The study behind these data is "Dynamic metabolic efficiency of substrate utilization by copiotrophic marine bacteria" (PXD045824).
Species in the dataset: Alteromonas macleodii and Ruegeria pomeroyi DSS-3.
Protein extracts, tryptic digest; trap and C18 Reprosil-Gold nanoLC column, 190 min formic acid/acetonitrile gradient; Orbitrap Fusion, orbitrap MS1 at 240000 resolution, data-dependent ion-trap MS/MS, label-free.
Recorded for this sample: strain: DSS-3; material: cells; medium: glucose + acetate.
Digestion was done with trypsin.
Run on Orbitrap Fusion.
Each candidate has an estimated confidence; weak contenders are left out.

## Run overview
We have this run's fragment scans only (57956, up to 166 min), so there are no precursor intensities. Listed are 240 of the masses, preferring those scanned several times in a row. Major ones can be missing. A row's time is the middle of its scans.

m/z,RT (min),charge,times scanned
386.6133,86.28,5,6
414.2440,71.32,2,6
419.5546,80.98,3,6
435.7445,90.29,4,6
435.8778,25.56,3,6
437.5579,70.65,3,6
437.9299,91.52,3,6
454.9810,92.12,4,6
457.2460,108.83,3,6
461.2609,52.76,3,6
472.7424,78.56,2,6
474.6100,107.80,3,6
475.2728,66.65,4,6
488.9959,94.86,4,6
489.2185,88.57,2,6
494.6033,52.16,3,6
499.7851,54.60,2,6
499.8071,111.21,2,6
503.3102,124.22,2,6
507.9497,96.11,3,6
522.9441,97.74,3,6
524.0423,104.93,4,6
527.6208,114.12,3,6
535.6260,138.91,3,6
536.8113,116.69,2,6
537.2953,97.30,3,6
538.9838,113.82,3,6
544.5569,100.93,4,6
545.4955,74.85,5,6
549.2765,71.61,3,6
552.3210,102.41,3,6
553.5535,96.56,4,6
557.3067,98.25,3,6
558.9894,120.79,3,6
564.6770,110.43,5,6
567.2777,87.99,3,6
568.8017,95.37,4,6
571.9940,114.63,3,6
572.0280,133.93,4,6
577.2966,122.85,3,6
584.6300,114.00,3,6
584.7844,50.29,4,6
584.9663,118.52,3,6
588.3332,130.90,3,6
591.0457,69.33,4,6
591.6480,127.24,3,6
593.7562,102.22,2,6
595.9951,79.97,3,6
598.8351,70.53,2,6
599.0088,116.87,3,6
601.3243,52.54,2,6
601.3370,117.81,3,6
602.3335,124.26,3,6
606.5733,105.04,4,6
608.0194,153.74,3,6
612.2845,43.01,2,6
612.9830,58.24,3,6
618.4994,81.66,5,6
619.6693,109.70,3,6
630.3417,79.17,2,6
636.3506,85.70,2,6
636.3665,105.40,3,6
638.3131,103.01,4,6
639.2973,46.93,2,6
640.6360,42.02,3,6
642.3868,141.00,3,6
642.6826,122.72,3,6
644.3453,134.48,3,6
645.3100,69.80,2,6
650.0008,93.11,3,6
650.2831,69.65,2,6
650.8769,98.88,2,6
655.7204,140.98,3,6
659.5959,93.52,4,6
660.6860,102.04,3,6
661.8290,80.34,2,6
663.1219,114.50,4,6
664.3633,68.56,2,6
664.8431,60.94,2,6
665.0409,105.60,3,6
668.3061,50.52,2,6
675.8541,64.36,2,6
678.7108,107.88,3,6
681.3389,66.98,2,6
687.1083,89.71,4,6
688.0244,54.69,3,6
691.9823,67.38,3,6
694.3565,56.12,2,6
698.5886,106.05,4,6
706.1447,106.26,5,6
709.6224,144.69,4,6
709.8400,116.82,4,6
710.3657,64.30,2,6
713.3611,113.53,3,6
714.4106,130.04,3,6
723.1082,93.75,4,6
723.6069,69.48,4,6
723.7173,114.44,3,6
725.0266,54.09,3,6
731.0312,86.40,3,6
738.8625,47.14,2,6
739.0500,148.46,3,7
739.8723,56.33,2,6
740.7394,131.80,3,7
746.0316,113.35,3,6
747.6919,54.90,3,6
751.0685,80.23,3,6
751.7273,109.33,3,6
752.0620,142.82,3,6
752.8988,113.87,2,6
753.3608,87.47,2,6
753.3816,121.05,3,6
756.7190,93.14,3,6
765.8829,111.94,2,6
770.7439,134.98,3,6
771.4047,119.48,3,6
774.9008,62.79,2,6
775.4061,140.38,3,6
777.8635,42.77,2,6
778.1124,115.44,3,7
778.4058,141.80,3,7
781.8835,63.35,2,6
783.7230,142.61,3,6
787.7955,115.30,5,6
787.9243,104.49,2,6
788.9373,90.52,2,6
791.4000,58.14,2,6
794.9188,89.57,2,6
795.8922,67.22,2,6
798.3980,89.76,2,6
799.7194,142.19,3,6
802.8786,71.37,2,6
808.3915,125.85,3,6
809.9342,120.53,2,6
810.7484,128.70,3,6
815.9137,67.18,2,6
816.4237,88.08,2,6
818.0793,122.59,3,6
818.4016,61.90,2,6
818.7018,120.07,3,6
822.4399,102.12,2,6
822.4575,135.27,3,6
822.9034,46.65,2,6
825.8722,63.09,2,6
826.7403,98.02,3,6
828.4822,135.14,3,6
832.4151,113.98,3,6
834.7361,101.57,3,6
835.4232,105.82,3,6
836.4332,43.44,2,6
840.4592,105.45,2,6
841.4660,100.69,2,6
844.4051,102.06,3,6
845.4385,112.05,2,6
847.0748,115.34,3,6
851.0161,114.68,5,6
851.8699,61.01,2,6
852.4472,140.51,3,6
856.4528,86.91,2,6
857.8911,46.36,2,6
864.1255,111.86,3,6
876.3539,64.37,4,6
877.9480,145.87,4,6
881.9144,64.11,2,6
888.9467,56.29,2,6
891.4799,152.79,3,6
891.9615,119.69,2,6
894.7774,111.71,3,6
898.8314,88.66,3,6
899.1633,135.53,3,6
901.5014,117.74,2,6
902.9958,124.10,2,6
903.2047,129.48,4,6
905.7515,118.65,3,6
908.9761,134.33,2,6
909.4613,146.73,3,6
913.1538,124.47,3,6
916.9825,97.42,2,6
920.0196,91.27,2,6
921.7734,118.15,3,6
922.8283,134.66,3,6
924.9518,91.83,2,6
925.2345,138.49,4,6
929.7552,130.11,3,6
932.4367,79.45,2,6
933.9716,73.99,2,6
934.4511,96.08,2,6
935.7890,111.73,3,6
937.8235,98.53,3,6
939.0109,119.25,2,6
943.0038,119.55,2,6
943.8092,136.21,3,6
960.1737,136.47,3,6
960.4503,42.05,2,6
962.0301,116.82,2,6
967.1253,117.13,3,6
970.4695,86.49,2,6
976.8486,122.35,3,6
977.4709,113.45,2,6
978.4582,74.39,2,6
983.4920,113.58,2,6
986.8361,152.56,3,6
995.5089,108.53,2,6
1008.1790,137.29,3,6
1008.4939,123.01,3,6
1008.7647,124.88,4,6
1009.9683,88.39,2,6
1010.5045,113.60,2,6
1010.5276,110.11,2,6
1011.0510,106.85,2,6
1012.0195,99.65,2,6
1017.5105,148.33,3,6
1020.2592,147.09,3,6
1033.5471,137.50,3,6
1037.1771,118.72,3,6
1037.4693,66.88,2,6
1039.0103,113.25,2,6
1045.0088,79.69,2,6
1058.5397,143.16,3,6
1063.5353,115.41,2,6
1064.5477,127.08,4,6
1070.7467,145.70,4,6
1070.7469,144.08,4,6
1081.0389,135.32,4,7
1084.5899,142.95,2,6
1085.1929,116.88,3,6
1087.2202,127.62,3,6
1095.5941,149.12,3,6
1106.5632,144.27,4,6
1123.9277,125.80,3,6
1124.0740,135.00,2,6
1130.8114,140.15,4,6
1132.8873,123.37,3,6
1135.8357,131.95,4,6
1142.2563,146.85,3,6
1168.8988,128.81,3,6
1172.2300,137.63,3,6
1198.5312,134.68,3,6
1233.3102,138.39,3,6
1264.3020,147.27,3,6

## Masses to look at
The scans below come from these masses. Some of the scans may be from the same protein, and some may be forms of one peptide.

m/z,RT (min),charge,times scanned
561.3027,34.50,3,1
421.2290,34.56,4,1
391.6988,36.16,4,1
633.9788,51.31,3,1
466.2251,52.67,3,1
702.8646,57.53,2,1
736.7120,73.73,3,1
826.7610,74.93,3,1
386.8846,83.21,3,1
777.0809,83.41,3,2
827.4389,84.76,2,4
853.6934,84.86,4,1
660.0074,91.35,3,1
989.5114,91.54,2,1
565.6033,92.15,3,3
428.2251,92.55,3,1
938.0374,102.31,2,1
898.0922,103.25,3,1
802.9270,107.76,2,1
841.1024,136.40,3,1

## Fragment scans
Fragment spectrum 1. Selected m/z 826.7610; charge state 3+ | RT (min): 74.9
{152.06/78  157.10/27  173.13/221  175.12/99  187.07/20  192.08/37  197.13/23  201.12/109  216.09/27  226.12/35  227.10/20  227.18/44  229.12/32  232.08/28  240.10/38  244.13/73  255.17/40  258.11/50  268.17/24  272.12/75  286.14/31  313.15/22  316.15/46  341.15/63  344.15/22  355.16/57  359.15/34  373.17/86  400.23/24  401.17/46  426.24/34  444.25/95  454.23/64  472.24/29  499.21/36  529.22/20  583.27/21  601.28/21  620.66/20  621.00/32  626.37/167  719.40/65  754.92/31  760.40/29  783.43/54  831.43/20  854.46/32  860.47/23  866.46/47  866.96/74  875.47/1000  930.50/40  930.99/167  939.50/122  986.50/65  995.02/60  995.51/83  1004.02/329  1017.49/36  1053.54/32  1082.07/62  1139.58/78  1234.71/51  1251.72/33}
Assignments:
int(GV): 157.10
a2+: 173.13
y1+: 175.12
int(GE): 187.07
b2+: 201.12
int(QP): 226.12
int(EP): 227.10
int(ID): 229.12
int(EQ-H2O): 240.10
int(EQ): 258.11
int(DGV): 272.12
int(IDG): 286.14
int(QPS): 313.15
b3+: 316.15
b4-H2O+: 355.16
b4+: 373.17
int(DGVE): 401.17
a5+: 444.25
b5-H2O+: 454.23
b5+: 472.24
int(PSGAGE): 499.21
b6-H2O+: 583.27
b6+: 601.28
y11++: 626.37
y13++: 719.40
y14++: 754.92
y15++: 783.43
y7-NH3+: 854.46
y17-H2O++: 866.46
y17-NH3++: 866.96
y17++: 875.47
y18-H2O++: 930.50
y18-NH3++: 930.99
y18++: 939.50
y19-H2O++: 995.02
y19-NH3++: 995.51
y19++: 1004.02
y21++: 1082.07
y22++: 1139.58
y11-NH3+: 1234.71
y11+: 1251.72
Best candidate: SIDGVEQPSGAGEPLAVNQANLRR (fairly confident)

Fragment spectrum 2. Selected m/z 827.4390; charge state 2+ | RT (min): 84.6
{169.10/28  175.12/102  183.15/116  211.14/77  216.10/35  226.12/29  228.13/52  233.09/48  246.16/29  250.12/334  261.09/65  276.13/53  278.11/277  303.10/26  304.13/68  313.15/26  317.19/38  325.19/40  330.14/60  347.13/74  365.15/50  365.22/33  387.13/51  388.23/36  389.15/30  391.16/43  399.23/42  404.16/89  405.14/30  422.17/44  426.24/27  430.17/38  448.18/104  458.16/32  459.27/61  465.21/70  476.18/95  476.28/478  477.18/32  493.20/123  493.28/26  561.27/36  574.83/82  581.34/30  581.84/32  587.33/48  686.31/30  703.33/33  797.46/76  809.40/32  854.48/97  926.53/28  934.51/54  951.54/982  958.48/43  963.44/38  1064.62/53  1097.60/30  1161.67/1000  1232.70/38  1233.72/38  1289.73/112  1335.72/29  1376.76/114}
Assignments:
y1+: 175.12
int(PL-CO): 183.15
int(PL): 211.14
int(SGA): 216.10
int(GAP): 226.12
y2+: 246.16
a2+: 250.12
b2-NH3+: 261.09
b2+: 278.11
y3+: 317.19
b3-H2O+: 347.13
b3+: 365.15
int(PLPG): 365.22
y4+: 388.23
y8++: 399.23
b4-H2O+: 404.16
b4-NH3+: 405.14
b4+: 422.17
y5+: 459.27
a5+: 465.21
y10++: 476.28
b5+: 493.20
int(PGPLQ): 493.28
y12++: 581.34
y12++ isotope: 581.84
y6+: 587.33
b7-NH3+: 686.31
b7+: 703.33
y8+: 797.46
y9+: 854.48
y10-NH3+: 934.51
y10+: 951.54
y11+: 1064.62
y12+: 1161.67
y14+: 1289.73
y15+: 1376.76
Best candidate: NYSGAPLPGPLQAAAAR (confident)

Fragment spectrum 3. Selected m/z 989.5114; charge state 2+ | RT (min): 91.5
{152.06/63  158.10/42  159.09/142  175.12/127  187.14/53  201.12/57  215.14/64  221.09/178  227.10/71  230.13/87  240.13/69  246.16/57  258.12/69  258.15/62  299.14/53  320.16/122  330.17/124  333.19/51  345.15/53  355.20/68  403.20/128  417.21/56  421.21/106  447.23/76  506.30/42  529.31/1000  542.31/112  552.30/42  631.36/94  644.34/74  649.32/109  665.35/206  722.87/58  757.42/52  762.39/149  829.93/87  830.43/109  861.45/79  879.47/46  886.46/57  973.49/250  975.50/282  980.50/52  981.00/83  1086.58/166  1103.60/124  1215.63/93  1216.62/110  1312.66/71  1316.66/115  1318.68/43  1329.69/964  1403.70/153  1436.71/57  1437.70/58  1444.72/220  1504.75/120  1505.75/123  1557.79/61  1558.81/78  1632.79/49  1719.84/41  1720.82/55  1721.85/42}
Assignments:
y1+: 175.12
int(TL-CO): 187.14
int(VT): 201.12
int(TL): 215.14
b2+: 221.09
int(PE): 227.10
int(EK-H2O): 240.13
int(EK): 258.15
b3+: 320.16
int(TLD): 330.17
y3+: 333.19
int(PEK): 355.20
b4-H2O+: 403.20
b4+: 421.21
y4+: 447.23
y5-H2O+: 542.31
y10++: 552.30
b6+: 649.32
y12++: 665.35
y13++: 722.87
y7+: 762.39
y15++: 829.93
y15++ isotope: 830.43
y8+: 861.45
y16++: 879.47
y9+: 975.50
parent-H2O++: 980.50
parent-NH3++: 981.00
y10-NH3+: 1086.58
y10+: 1103.60
b11+: 1216.62
y12-NH3+: 1312.66
y12+: 1329.69
y13+: 1444.72
Best candidate: YGVTLDPEKNVMALNGTR (confident)
Further peaks fit a co-eluting peptide: WASGATSTEISELDPSVAR, 2+, precursor 988.98. Ions: y2+ 246.16, b2+ 258.12, b3+ 345.15, y5+ 529.31, y6+ 644.34, y7+ 757.42, y8+ 886.46, y9+ 973.49, y12+ 1316.66, y13+ 1403.70, y14+ 1504.75, y17+ 1719.84

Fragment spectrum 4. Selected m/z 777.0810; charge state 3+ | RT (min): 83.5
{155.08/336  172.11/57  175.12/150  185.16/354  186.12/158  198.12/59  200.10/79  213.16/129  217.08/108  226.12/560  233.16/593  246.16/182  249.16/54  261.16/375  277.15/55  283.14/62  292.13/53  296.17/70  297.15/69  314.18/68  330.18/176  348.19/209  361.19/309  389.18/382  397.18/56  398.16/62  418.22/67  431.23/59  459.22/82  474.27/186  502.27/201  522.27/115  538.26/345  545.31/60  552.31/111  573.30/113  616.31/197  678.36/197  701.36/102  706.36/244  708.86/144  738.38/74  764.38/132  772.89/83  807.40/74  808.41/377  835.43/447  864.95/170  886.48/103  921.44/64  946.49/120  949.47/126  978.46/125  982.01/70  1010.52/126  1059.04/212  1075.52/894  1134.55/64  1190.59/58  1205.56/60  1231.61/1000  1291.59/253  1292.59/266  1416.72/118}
Assignments:
y1+: 175.12
a2+: 185.16
b2+: 213.16
int(PGA): 226.12
int(PGQ): 283.14
int(GAY): 292.13
int(QGK): 314.18
int(AYL): 348.19
int(PGAY): 389.18
int(PGQN): 397.18
int(NPGE): 398.16
y7++: 418.22
int(PGAYL): 502.27
y4+: 552.31
int(PGAYLA): 573.30
y11++: 616.31
y20+++: 706.36
y13++: 708.86
y6+: 738.38
y14-NH3++: 764.38
y14++: 772.89
y15++: 808.41
y7+: 835.43
y16++: 864.95
y17++: 946.49
y8+: 949.47
y18++: 982.01
y19++: 1010.52
y20++: 1059.04
y10+: 1134.55
y11+: 1231.61
y13+: 1416.72
Best candidate: VLPGAYLAQGKPGQNPGETYIR (confident)

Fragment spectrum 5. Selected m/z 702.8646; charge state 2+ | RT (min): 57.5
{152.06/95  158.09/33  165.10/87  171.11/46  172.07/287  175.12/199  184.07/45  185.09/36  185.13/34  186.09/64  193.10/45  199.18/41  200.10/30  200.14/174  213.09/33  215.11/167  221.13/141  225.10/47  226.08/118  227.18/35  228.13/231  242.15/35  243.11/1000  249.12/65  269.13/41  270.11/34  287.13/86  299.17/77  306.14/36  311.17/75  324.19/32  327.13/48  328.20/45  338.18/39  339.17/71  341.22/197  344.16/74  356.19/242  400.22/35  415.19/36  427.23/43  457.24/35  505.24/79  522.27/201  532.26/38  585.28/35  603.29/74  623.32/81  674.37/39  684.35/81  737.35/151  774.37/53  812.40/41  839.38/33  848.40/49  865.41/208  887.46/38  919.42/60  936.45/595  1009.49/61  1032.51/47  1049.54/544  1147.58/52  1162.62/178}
Assignments:
y1-NH3+: 158.09
b2+: 172.07
y1+: 175.12
int(PS): 185.09
int(AI): 185.13
int(II-CO): 199.18
int(AQ): 200.10
a3+: 215.11
b3-H2O+: 225.10
b3-NH3+: 226.08
int(II): 227.18
int(GAI): 242.15
b3+: 243.11
a4+: 328.20
y2+: 338.18
b4-NH3+: 339.17
int(QNT): 344.16
b4+: 356.19
int(AQNT): 415.19
int(IAQN): 427.23
y4-NH3+: 505.24
y4+: 522.27
y5+: 623.32
y6+: 737.35
y7-NH3+: 848.40
y7+: 865.41
y8-NH3+: 919.42
y8+: 936.45
y9-NH3+: 1032.51
y9+: 1049.54
y10+: 1162.62
Best candidate: NGAIIAQNTPSYR (confident)

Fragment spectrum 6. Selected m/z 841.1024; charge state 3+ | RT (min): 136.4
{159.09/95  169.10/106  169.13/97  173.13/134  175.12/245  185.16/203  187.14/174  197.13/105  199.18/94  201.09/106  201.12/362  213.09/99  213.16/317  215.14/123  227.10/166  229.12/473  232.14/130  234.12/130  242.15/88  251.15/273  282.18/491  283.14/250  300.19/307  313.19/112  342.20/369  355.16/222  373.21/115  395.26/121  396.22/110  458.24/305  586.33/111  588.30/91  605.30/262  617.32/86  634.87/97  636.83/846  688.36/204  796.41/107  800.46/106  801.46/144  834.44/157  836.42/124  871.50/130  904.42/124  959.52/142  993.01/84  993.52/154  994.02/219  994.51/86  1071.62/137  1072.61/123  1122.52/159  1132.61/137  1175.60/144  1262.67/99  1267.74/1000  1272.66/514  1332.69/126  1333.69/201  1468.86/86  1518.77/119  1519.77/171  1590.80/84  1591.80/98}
Assignments:
y1+: 175.12
a2+: 201.12
b2+: 229.12
int(LQA): 313.19
b3+: 342.20
y5+: 586.33
y10++: 588.30
y11++: 636.83
y7+: 836.42
y10+: 1175.60
y11+: 1272.66
Best candidate: DILLQALYDGFPPLESYPAKDR (fairly confident)

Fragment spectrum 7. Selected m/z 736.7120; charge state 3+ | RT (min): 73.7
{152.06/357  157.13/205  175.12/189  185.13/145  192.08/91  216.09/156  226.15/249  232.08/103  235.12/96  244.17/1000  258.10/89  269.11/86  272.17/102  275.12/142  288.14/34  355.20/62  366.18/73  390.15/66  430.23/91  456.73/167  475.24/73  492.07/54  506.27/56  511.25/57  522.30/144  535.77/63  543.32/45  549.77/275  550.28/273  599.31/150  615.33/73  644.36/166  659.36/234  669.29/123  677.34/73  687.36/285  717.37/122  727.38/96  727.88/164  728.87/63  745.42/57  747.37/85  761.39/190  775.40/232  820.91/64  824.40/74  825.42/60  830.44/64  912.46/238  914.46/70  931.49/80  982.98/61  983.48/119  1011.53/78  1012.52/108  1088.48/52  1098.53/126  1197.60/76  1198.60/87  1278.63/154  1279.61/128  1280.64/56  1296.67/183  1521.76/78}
Assignments:
a2+: 157.13
b2+: 185.13
y2-H2O+: 226.15
int(HP): 235.12
y2+: 244.17
int(HM): 269.11
int(HH): 275.12
y3-H2O+: 355.20
int(LDH): 366.18
int(DHH): 390.15
y4+: 430.23
b9++: 456.73
y9++: 506.27
int(PAGGEV): 511.25
y5+: 543.32
b11++: 549.77
b12++: 599.31
y6+: 644.36
a6+: 659.36
y13++: 677.34
b6+: 687.36
b14++: 717.37
y15++: 761.39
y7+: 775.40
y16-H2O++: 820.91
b16-H2O++: 824.40
b9+: 912.46
b19++: 982.98
b19++ isotope: 983.48
y9+: 1011.53
b11+: 1098.53
b12+: 1197.60
b12+ isotope: 1198.60
b13+: 1296.67
y15+: 1521.76
Best candidate: ALLDHHPAGGEVVHMTIGEPK (confident)

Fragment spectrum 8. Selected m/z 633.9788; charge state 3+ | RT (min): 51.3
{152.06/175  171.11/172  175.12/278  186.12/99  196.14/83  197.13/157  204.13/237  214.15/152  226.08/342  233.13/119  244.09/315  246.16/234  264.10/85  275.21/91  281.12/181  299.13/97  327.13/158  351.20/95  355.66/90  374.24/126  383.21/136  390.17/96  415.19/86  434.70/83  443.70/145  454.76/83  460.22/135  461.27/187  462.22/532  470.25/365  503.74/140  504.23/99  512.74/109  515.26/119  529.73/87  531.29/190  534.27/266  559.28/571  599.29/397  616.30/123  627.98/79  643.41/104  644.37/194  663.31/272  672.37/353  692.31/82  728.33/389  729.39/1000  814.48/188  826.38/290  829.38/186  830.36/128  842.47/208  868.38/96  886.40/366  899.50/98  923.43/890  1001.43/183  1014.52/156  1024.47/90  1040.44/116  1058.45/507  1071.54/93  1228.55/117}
Assignments:
int(IG): 171.11
y1+: 175.12
y2+: 246.16
y6-H2O++: 355.66
y3+: 383.21
y7++: 415.19
y8-H2O++: 434.70
y8++: 443.70
b4+: 460.22
y4+: 470.25
y10++: 529.73
a5+: 531.29
b5+: 559.28
y5+: 599.29
a6+: 644.37
b6+: 672.37
y6+: 728.33
b7+: 729.39
a8+: 814.48
y7+: 829.38
b8+: 842.47
y8-H2O+: 868.38
y8+: 886.40
b9+: 899.50
y9+: 1001.43
b10+: 1014.52
y10-H2O+: 1040.44
y10+: 1058.45
b11+: 1071.54
y12+: 1228.55
Best candidate: SRDTVIGLGDGTEESHAR (confident)
Further peaks fit a co-eluting peptide: ENTPYEC[Carbamidomethyl]GLGK, 2+, precursor 634.28. Ions: y2+ 204.13, b2+ 244.09, y4+ 374.24, y5+ 534.27, y6+ 663.31, y7+ 826.38, y8+ 923.43

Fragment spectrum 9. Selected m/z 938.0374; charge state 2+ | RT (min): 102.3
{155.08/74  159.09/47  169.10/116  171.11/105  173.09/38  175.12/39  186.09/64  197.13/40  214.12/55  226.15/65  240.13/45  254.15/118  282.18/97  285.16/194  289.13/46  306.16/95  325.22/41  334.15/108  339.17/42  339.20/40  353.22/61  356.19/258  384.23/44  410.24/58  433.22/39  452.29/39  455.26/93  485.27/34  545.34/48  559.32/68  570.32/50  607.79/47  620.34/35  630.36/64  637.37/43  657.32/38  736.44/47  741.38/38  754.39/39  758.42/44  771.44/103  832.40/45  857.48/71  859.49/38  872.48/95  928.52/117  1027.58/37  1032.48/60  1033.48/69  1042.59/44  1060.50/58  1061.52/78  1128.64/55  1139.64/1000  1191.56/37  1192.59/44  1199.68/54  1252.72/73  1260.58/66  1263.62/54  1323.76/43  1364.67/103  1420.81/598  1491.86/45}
Assignments:
int(PG): 155.08
int(AP): 169.10
b2+: 171.11
y1+: 175.12
int(NA): 186.09
int(VN): 214.12
int(APA): 240.13
int(PAL): 282.18
int(AVN): 285.16
int(ALPG): 339.20
int(APAL): 353.22
int(AVNA): 356.19
b4+: 384.23
b5+: 455.26
y5+: 545.34
y11++: 570.32
b8+: 736.44
y7+: 771.44
y8+: 872.48
y10+: 1042.59
y11+: 1139.64
y12+: 1252.72
y13+: 1323.76
y14+: 1420.81
y15+: 1491.86
Best candidate: VAVNAPALPGITPEVGLTR (confident)
Further peaks fit a co-eluting peptide: VADNITAMSDGNLTVDLK, 2+, precursor 938.97. Ions: y8+ 859.49, y11+ 1192.59, y12+ 1263.62, y13+ 1364.67

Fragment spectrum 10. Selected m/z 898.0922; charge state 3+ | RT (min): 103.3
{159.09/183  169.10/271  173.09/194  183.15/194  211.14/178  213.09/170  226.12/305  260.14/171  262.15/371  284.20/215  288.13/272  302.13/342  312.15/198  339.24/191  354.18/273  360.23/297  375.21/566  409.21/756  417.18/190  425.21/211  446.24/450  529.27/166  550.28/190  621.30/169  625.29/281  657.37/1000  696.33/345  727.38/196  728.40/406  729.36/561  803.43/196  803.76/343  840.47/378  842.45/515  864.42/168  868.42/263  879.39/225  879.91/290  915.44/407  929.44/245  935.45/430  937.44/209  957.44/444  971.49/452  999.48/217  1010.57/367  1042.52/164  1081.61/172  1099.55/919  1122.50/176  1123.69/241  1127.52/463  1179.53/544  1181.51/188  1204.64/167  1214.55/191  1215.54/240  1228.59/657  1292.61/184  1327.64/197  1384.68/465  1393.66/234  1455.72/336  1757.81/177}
Assignments: none
Best candidate: no peptide assigned
A peptide near this m/z would explain some peaks: LGIPLKEQMILAGVEGAENAPAEGRK, 3+, precursor 897.82. Ions: b3+ 284.20, y3+ 360.23, y6+ 657.37, y8+ 842.45, y9+ 971.49, b9+ 1010.57, y10+ 1042.52, y11+ 1099.55, y12+ 1228.59, y14+ 1384.68, y15+ 1455.72

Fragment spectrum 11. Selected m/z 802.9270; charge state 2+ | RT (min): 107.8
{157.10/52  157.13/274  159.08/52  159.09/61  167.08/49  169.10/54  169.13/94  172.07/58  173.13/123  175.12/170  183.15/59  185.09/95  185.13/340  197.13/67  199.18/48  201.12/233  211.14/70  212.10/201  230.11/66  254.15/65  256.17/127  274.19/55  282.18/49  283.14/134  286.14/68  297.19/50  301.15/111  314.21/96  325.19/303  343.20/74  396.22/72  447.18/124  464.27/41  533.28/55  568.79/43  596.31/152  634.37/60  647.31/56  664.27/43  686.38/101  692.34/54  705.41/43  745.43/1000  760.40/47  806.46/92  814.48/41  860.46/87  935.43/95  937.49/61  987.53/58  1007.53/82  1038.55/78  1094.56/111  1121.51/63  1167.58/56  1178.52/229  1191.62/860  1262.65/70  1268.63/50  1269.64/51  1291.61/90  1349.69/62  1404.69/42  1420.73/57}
Assignments:
int(PS-CO): 157.10
a2+: 157.13
int(AS): 159.08
int(PS-H2O): 167.08
int(AP): 169.10
y1+: 175.12
int(PS): 185.09
b2+: 185.13
int(PN): 212.10
int(ASA): 230.11
b3+: 256.17
y2+: 274.19
b4-H2O+: 325.19
b4+: 343.20
b5-H2O+: 396.22
int(PSFD): 447.18
y10++: 596.31
y6+: 745.43
y7+: 860.46
y8+: 1007.53
y9+: 1094.56
y10+: 1191.62
y11+: 1262.65
y12+: 1349.69
y13+: 1420.73
Best candidate: AIASAPSFDPNLFVR (confident)

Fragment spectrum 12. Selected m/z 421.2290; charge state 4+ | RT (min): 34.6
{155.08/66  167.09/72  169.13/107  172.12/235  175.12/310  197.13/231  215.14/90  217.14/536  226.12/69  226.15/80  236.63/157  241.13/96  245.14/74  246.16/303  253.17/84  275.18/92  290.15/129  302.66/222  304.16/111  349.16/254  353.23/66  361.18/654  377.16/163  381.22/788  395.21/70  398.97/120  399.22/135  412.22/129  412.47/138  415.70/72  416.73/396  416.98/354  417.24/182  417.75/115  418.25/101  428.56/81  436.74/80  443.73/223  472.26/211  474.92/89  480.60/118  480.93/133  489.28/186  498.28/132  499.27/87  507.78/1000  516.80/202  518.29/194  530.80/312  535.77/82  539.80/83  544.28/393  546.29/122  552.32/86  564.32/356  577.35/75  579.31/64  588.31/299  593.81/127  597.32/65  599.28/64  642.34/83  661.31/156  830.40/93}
Assignments:
int(PV-CO): 169.13
int(PV): 197.13
a2+: 215.14
y4-NH3++: 236.63
y2+: 246.16
y5++: 302.66
int(RPV): 353.23
y3+: 361.18
b3-H2O+: 381.22
y7++: 415.70
parent-H2O++++: 416.73
parent-H2O++++ isotope: 416.98
b7-H2O++: 417.75
b7-NH3++: 418.25
y11+++: 428.56
y4-NH3+: 472.26
y12+++: 480.60
y12+++ isotope: 480.93
y4+: 489.28
y13+++: 518.29
b9-H2O++: 530.80
y9-NH3++: 535.77
b9++: 539.80
y9++: 544.28
b5-H2O+: 577.35
b10-H2O++: 588.31
y10++: 593.81
b10++: 597.32
y11++: 642.34
y7+: 830.40
Best candidate: ELRPVTRPEDKDRA (confident)

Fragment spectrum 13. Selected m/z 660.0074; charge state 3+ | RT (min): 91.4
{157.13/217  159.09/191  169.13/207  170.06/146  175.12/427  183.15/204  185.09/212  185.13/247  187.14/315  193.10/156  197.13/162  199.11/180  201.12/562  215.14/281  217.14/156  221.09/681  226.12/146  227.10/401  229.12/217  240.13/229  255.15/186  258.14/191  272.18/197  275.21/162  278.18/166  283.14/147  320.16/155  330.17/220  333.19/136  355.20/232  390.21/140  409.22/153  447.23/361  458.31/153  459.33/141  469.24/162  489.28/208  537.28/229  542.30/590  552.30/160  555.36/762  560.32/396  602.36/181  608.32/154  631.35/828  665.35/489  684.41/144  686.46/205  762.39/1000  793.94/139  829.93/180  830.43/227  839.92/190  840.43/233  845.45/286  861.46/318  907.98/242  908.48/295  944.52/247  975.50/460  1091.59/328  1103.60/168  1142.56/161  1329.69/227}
The same neutral mass as scan 3, in a different charge state and at about the same time. The peaks in common include scan 3's y7+, y8+, y9+, y10+, y10++, y12+, y12++ and y15++.
Assignments:
int(AL-CO): 157.13
y1+: 175.12
int(AL): 185.13
int(TL-CO): 187.14
a2+: 193.10
int(TL-H2O): 197.13
int(PE-CO): 199.11
int(VT): 201.12
int(TL): 215.14
b2+: 221.09
int(PE): 227.10
int(LD): 229.12
int(EK-H2O): 240.13
int(EK): 258.14
b3+: 320.16
int(TLD): 330.17
y3+: 333.19
int(PEK): 355.20
y4+: 447.23
int(PEKN): 469.24
y5-H2O+: 542.30
y10++: 552.30
y5+: 560.32
y11-NH3++: 608.32
y6+: 631.35
y12++: 665.35
y7+: 762.39
y15++: 829.93
y15++ isotope: 830.43
y8+: 861.46
y17++: 907.98
y17++ isotope: 908.48
y9+: 975.50
y10+: 1103.60
y12+: 1329.69
Best candidate: YGVTLDPEKNVMALNGTR (confident)

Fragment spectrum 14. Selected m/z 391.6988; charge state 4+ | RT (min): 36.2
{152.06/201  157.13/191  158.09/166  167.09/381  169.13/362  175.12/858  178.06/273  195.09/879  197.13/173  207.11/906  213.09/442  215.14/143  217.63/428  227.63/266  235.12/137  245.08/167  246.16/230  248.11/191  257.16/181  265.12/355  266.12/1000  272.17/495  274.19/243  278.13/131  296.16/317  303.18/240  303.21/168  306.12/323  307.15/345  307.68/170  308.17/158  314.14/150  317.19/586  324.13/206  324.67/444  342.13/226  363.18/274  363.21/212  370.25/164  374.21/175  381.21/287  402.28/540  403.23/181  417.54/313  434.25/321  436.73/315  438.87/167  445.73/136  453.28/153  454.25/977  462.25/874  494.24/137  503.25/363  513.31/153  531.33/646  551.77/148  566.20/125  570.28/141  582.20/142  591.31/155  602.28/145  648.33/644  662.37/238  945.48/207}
Assignments:
y1-NH3+: 158.09
int(GH-CO): 167.09
int(PV-CO): 169.13
y1+: 175.12
int(GH): 195.09
int(PV): 197.13
int(PD): 213.09
y4++: 227.63
int(HP): 235.12
int(DE): 245.08
y2+: 246.16
b3-H2O+: 248.11
b3+: 266.12
y5++: 296.16
int(IGH): 308.17
y3+: 317.19
y6++: 324.67
int(PDE): 342.13
b4+: 363.18
y7++: 381.21
a5+: 434.25
y8-H2O++: 436.73
y8++: 445.73
y4+: 454.25
b5+: 462.25
y9-H2O++: 494.24
y9++: 503.25
y10++: 551.77
y5+: 591.31
y6+: 648.33
Best candidate: AGHPVPDEIGHHAAR (confident)

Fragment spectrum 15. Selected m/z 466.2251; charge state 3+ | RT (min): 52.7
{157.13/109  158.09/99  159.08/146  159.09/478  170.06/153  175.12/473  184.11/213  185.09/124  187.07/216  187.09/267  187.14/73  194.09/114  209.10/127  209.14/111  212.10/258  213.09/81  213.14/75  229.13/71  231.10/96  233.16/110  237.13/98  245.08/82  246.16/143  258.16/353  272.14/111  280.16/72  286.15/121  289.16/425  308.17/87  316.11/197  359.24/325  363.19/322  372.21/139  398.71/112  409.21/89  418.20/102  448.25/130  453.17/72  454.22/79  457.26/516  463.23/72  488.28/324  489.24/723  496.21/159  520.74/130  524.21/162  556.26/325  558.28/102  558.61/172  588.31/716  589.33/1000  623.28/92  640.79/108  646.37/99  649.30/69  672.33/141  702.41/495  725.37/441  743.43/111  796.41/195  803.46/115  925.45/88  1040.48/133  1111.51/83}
Assignments:
y1-NH3+: 158.09
int(AD-CO): 159.08
immonium W: 159.09
y1+: 175.12
int(AD): 187.07
int(AH): 209.10
int(HV-CO): 209.14
int(HV): 237.13
int(DE): 245.08
a2+: 258.16
y2-NH3+: 272.14
b2+: 286.15
y2+: 289.16
int(ADE): 316.11
y6++: 363.19
y7++: 398.71
y3+: 418.20
int(DEAH): 453.17
y8-H2O++: 454.22
y8++: 463.23
y4+: 489.24
y9++: 520.74
y10++: 556.26
y5+: 588.31
y11-NH3++: 640.79
y11++: 649.30
y6+: 725.37
y7+: 796.41
y8+: 925.45
y9+: 1040.48
y10+: 1111.51
Best candidate: VWADEAHVAENR (confident)
Further peaks fit a co-eluting peptide: QTITELAR, 2+, precursor 466.26. Ions: y2+ 246.16, y3+ 359.24, y4+ 488.28, y5+ 589.33, y6+ 702.41, y7+ 803.46

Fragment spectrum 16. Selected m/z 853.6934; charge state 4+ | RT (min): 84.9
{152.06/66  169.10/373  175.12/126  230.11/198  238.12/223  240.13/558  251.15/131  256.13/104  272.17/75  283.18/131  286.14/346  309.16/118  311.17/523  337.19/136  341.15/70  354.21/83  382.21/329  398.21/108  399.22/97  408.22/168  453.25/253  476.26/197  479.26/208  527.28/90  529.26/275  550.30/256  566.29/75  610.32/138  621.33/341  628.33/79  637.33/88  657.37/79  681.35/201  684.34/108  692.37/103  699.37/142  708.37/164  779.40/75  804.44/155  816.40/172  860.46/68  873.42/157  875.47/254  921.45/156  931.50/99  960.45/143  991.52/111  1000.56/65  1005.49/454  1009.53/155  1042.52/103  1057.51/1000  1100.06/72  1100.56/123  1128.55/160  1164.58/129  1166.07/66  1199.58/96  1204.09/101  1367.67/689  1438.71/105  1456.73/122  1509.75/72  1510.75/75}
Assignments: none
Best candidate: not identified

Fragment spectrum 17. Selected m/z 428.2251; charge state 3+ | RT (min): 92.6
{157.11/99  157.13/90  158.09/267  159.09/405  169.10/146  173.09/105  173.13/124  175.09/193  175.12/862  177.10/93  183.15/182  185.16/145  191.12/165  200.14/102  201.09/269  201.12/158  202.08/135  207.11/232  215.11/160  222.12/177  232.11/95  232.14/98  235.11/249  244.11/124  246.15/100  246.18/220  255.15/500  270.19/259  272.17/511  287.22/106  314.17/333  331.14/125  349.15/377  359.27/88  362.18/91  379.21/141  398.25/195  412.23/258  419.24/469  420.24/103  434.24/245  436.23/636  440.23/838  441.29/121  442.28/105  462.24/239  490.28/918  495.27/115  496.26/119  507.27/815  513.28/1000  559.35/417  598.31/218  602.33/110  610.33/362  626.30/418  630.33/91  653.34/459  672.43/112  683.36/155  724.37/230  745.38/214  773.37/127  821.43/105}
Assignments:
y1-H2O+: 157.11
y1-NH3+: 158.09
y1+: 175.12
a2+: 207.11
b2+: 235.11
y2-NH3+: 255.15
y2+: 272.17
b3-H2O+: 331.14
b3+: 349.15
y3+: 419.24
a4+: 434.24
b4+: 462.24
y4+: 490.28
a6+: 602.33
b6+: 630.33
y5+: 653.34
y6+: 724.37
y7+: 821.43
Best candidate: FSNLPAYAFPR (confident)
Further peaks fit a co-eluting peptide: RGPEWFAGFGR, 3+, precursor 427.22. Ions: y2+ 232.14, y3+ 379.21, y4+ 436.23, b4+ 440.23, y5+ 507.27, b5+ 626.30, b6+ 773.37

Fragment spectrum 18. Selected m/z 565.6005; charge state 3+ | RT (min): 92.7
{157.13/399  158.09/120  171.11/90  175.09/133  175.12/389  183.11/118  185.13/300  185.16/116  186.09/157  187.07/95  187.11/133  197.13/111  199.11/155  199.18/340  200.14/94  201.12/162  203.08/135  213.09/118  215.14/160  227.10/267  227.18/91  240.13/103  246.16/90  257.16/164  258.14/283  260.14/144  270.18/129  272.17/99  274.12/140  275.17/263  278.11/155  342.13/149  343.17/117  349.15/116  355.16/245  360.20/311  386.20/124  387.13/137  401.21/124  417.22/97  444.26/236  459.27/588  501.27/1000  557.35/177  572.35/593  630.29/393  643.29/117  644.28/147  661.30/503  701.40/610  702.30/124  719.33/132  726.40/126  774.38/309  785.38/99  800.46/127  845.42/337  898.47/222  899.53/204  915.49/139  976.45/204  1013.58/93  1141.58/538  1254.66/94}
Assignments:
b2+: 187.07
y2-H2O+: 257.16
y2-NH3+: 258.14
int(AAM): 274.12
y2+: 275.17
int(YNA): 349.15
int(PEQ): 355.16
y3-H2O+: 386.20
int(C[Carbamidomethyl]PE): 387.13
y4+: 501.27
b6-H2O+: 630.29
y5-H2O+: 643.29
y5+: 661.30
b7+: 719.33
y6+: 774.38
y7+: 845.42
y8+: 976.45
Best candidate: EGLYNAAMALC[Carbamidomethyl]PEQK (confident)

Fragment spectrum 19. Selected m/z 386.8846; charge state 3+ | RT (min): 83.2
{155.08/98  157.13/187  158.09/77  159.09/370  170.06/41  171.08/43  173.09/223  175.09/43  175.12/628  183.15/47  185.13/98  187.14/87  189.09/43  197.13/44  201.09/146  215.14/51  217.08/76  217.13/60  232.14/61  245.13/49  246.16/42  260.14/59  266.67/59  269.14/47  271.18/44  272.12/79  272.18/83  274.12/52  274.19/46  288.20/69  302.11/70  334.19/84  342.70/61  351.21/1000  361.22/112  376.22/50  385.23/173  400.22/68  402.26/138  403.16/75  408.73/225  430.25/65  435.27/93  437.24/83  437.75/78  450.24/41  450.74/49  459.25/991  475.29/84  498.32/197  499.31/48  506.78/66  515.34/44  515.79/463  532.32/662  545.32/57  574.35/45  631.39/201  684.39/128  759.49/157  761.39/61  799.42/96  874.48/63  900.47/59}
Assignments:
int(AI-CO): 157.13
y1-NH3+: 158.09
immonium W: 159.09
y1+: 175.12
int(AI): 185.13
int(IT-CO): 187.14
int(TD-CO): 189.09
int(IT-H2O): 197.13
int(IT): 215.14
int(TD): 217.08
int(DW-CO): 274.12
int(DW): 302.11
y5-NH3++: 342.70
y5++: 351.21
y3-NH3+: 385.23
y6-NH3++: 400.22
y3+: 402.26
int(TDW): 403.16
y6++: 408.73
y7-H2O++: 450.24
y7-NH3++: 450.74
y7++: 459.25
y4-NH3+: 498.32
y8-H2O++: 506.78
y4+: 515.34
y8++: 515.79
y5-NH3+: 684.39
y6-NH3+: 799.42
y7-NH3+: 900.47
Best candidate: GAITDWIARR (confident)

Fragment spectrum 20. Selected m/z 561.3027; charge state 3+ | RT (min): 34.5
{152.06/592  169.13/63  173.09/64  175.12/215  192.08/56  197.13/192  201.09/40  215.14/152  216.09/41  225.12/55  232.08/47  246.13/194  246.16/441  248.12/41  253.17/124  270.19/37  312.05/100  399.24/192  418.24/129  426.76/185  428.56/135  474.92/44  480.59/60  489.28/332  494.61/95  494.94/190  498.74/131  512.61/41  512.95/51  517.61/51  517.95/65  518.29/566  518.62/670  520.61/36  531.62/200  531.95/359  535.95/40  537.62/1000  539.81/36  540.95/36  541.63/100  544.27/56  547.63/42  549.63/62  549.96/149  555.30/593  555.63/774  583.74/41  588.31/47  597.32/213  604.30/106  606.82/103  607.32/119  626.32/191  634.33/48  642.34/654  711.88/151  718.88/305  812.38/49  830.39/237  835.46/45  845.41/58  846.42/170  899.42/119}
Same neutral mass as scan 12, in a different charge state and at about the same time. Recurring here: scan 12's y2+, y4+, y7+, y9++, y11++, y11+++, y12+++ and y13+++.
Assignments:
int(PV-CO): 169.13
int(PV): 197.13
a2+: 215.14
b2-H2O+: 225.12
y2+: 246.16
int(LR): 270.19
b3+: 399.24
b7-NH3++: 418.24
b7++: 426.76
y11+++: 428.56
y12+++: 480.59
y4+: 489.28
y13+++: 518.29
y13+++ isotope: 518.62
b9++: 539.81
y9++: 544.27
parent-H2O+++: 555.30
parent-NH3+++: 555.63
b10-H2O++: 588.31
b10++: 597.32
y5+: 604.30
y11++: 642.34
y12-NH3++: 711.88
b12++: 718.88
y7-H2O+: 812.38
y7+: 830.39
Best candidate: ELRPVTRPEDKDRA (fairly confident)

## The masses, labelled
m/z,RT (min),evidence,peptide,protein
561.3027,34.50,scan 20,ELRPVTRPEDKDRA,pbpA
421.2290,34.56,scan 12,ELRPVTRPEDKDRA,pbpA
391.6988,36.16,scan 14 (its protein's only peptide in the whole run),AGHPVPDEIGHHAAR,MOFRL domain protein (Q5LT50) (rests on one peptide)
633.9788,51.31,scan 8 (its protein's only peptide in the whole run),SRDTVIGLGDGTEESHAR,paaI (rests on one peptide)
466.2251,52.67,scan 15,VWADEAHVAENR,"Aminotransferase, classes I and II (Q5LMZ5)"
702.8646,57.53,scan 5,NGAIIAQNTPSYR,pbpA
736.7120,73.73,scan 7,ALLDHHPAGGEVVHMTIGEPK,"Aminotransferase, classes I and II (Q5LMZ5)"
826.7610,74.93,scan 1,SIDGVEQPSGAGEPLAVNQANLRR,pbpA
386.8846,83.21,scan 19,GAITDWIARR,"Aminotransferase, classes I and II (Q5LMZ5)"
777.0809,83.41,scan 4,VLPGAYLAQGKPGQNPGETYIR,"Aminotransferase, classes I and II (Q5LMZ5)"
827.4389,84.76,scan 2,NYSGAPLPGPLQAAAAR,"Aminotransferase, classes I and II (Q5LMZ5)"
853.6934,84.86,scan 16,no label,-
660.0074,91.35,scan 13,YGVTLDPEKNVMALNGTR,"Aminotransferase, classes I and II (Q5LMZ5)"
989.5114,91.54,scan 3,YGVTLDPEKNVMALNGTR,"Aminotransferase, classes I and II (Q5LMZ5)"
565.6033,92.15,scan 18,EGLYNAAMALC[Carbamidomethyl]PEQK,"Aminotransferase, classes I and II (Q5LMZ5)"
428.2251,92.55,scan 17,FSNLPAYAFPR,"Aminotransferase, classes I and II (Q5LMZ5)"
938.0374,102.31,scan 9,VAVNAPALPGITPEVGLTR,pbpA
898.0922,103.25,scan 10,no label,-
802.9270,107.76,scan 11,AIASAPSFDPNLFVR,pbpA
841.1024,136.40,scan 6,DILLQALYDGFPPLESYPAKDR,pbpA

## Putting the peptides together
- Scans 1, 5, 6, 9, 11, 12 and 20: 6 peptides of Penicillin-binding protein 2 (pbpA, Q5LWC5). These scans cover residues 73-85, 144-162, 282-296, 480-503, 601-622 and 635-648 of its 648 residues.
- Scans 2, 3, 4, 7, 13, 15, 17, 18 and 19: 8 peptides of Aminotransferase, classes I and II (SPO3417, Q5LMZ5). These scans cover residues 7-17, 20-40, 72-114, 270-298 and 349-370 of its 393 residues.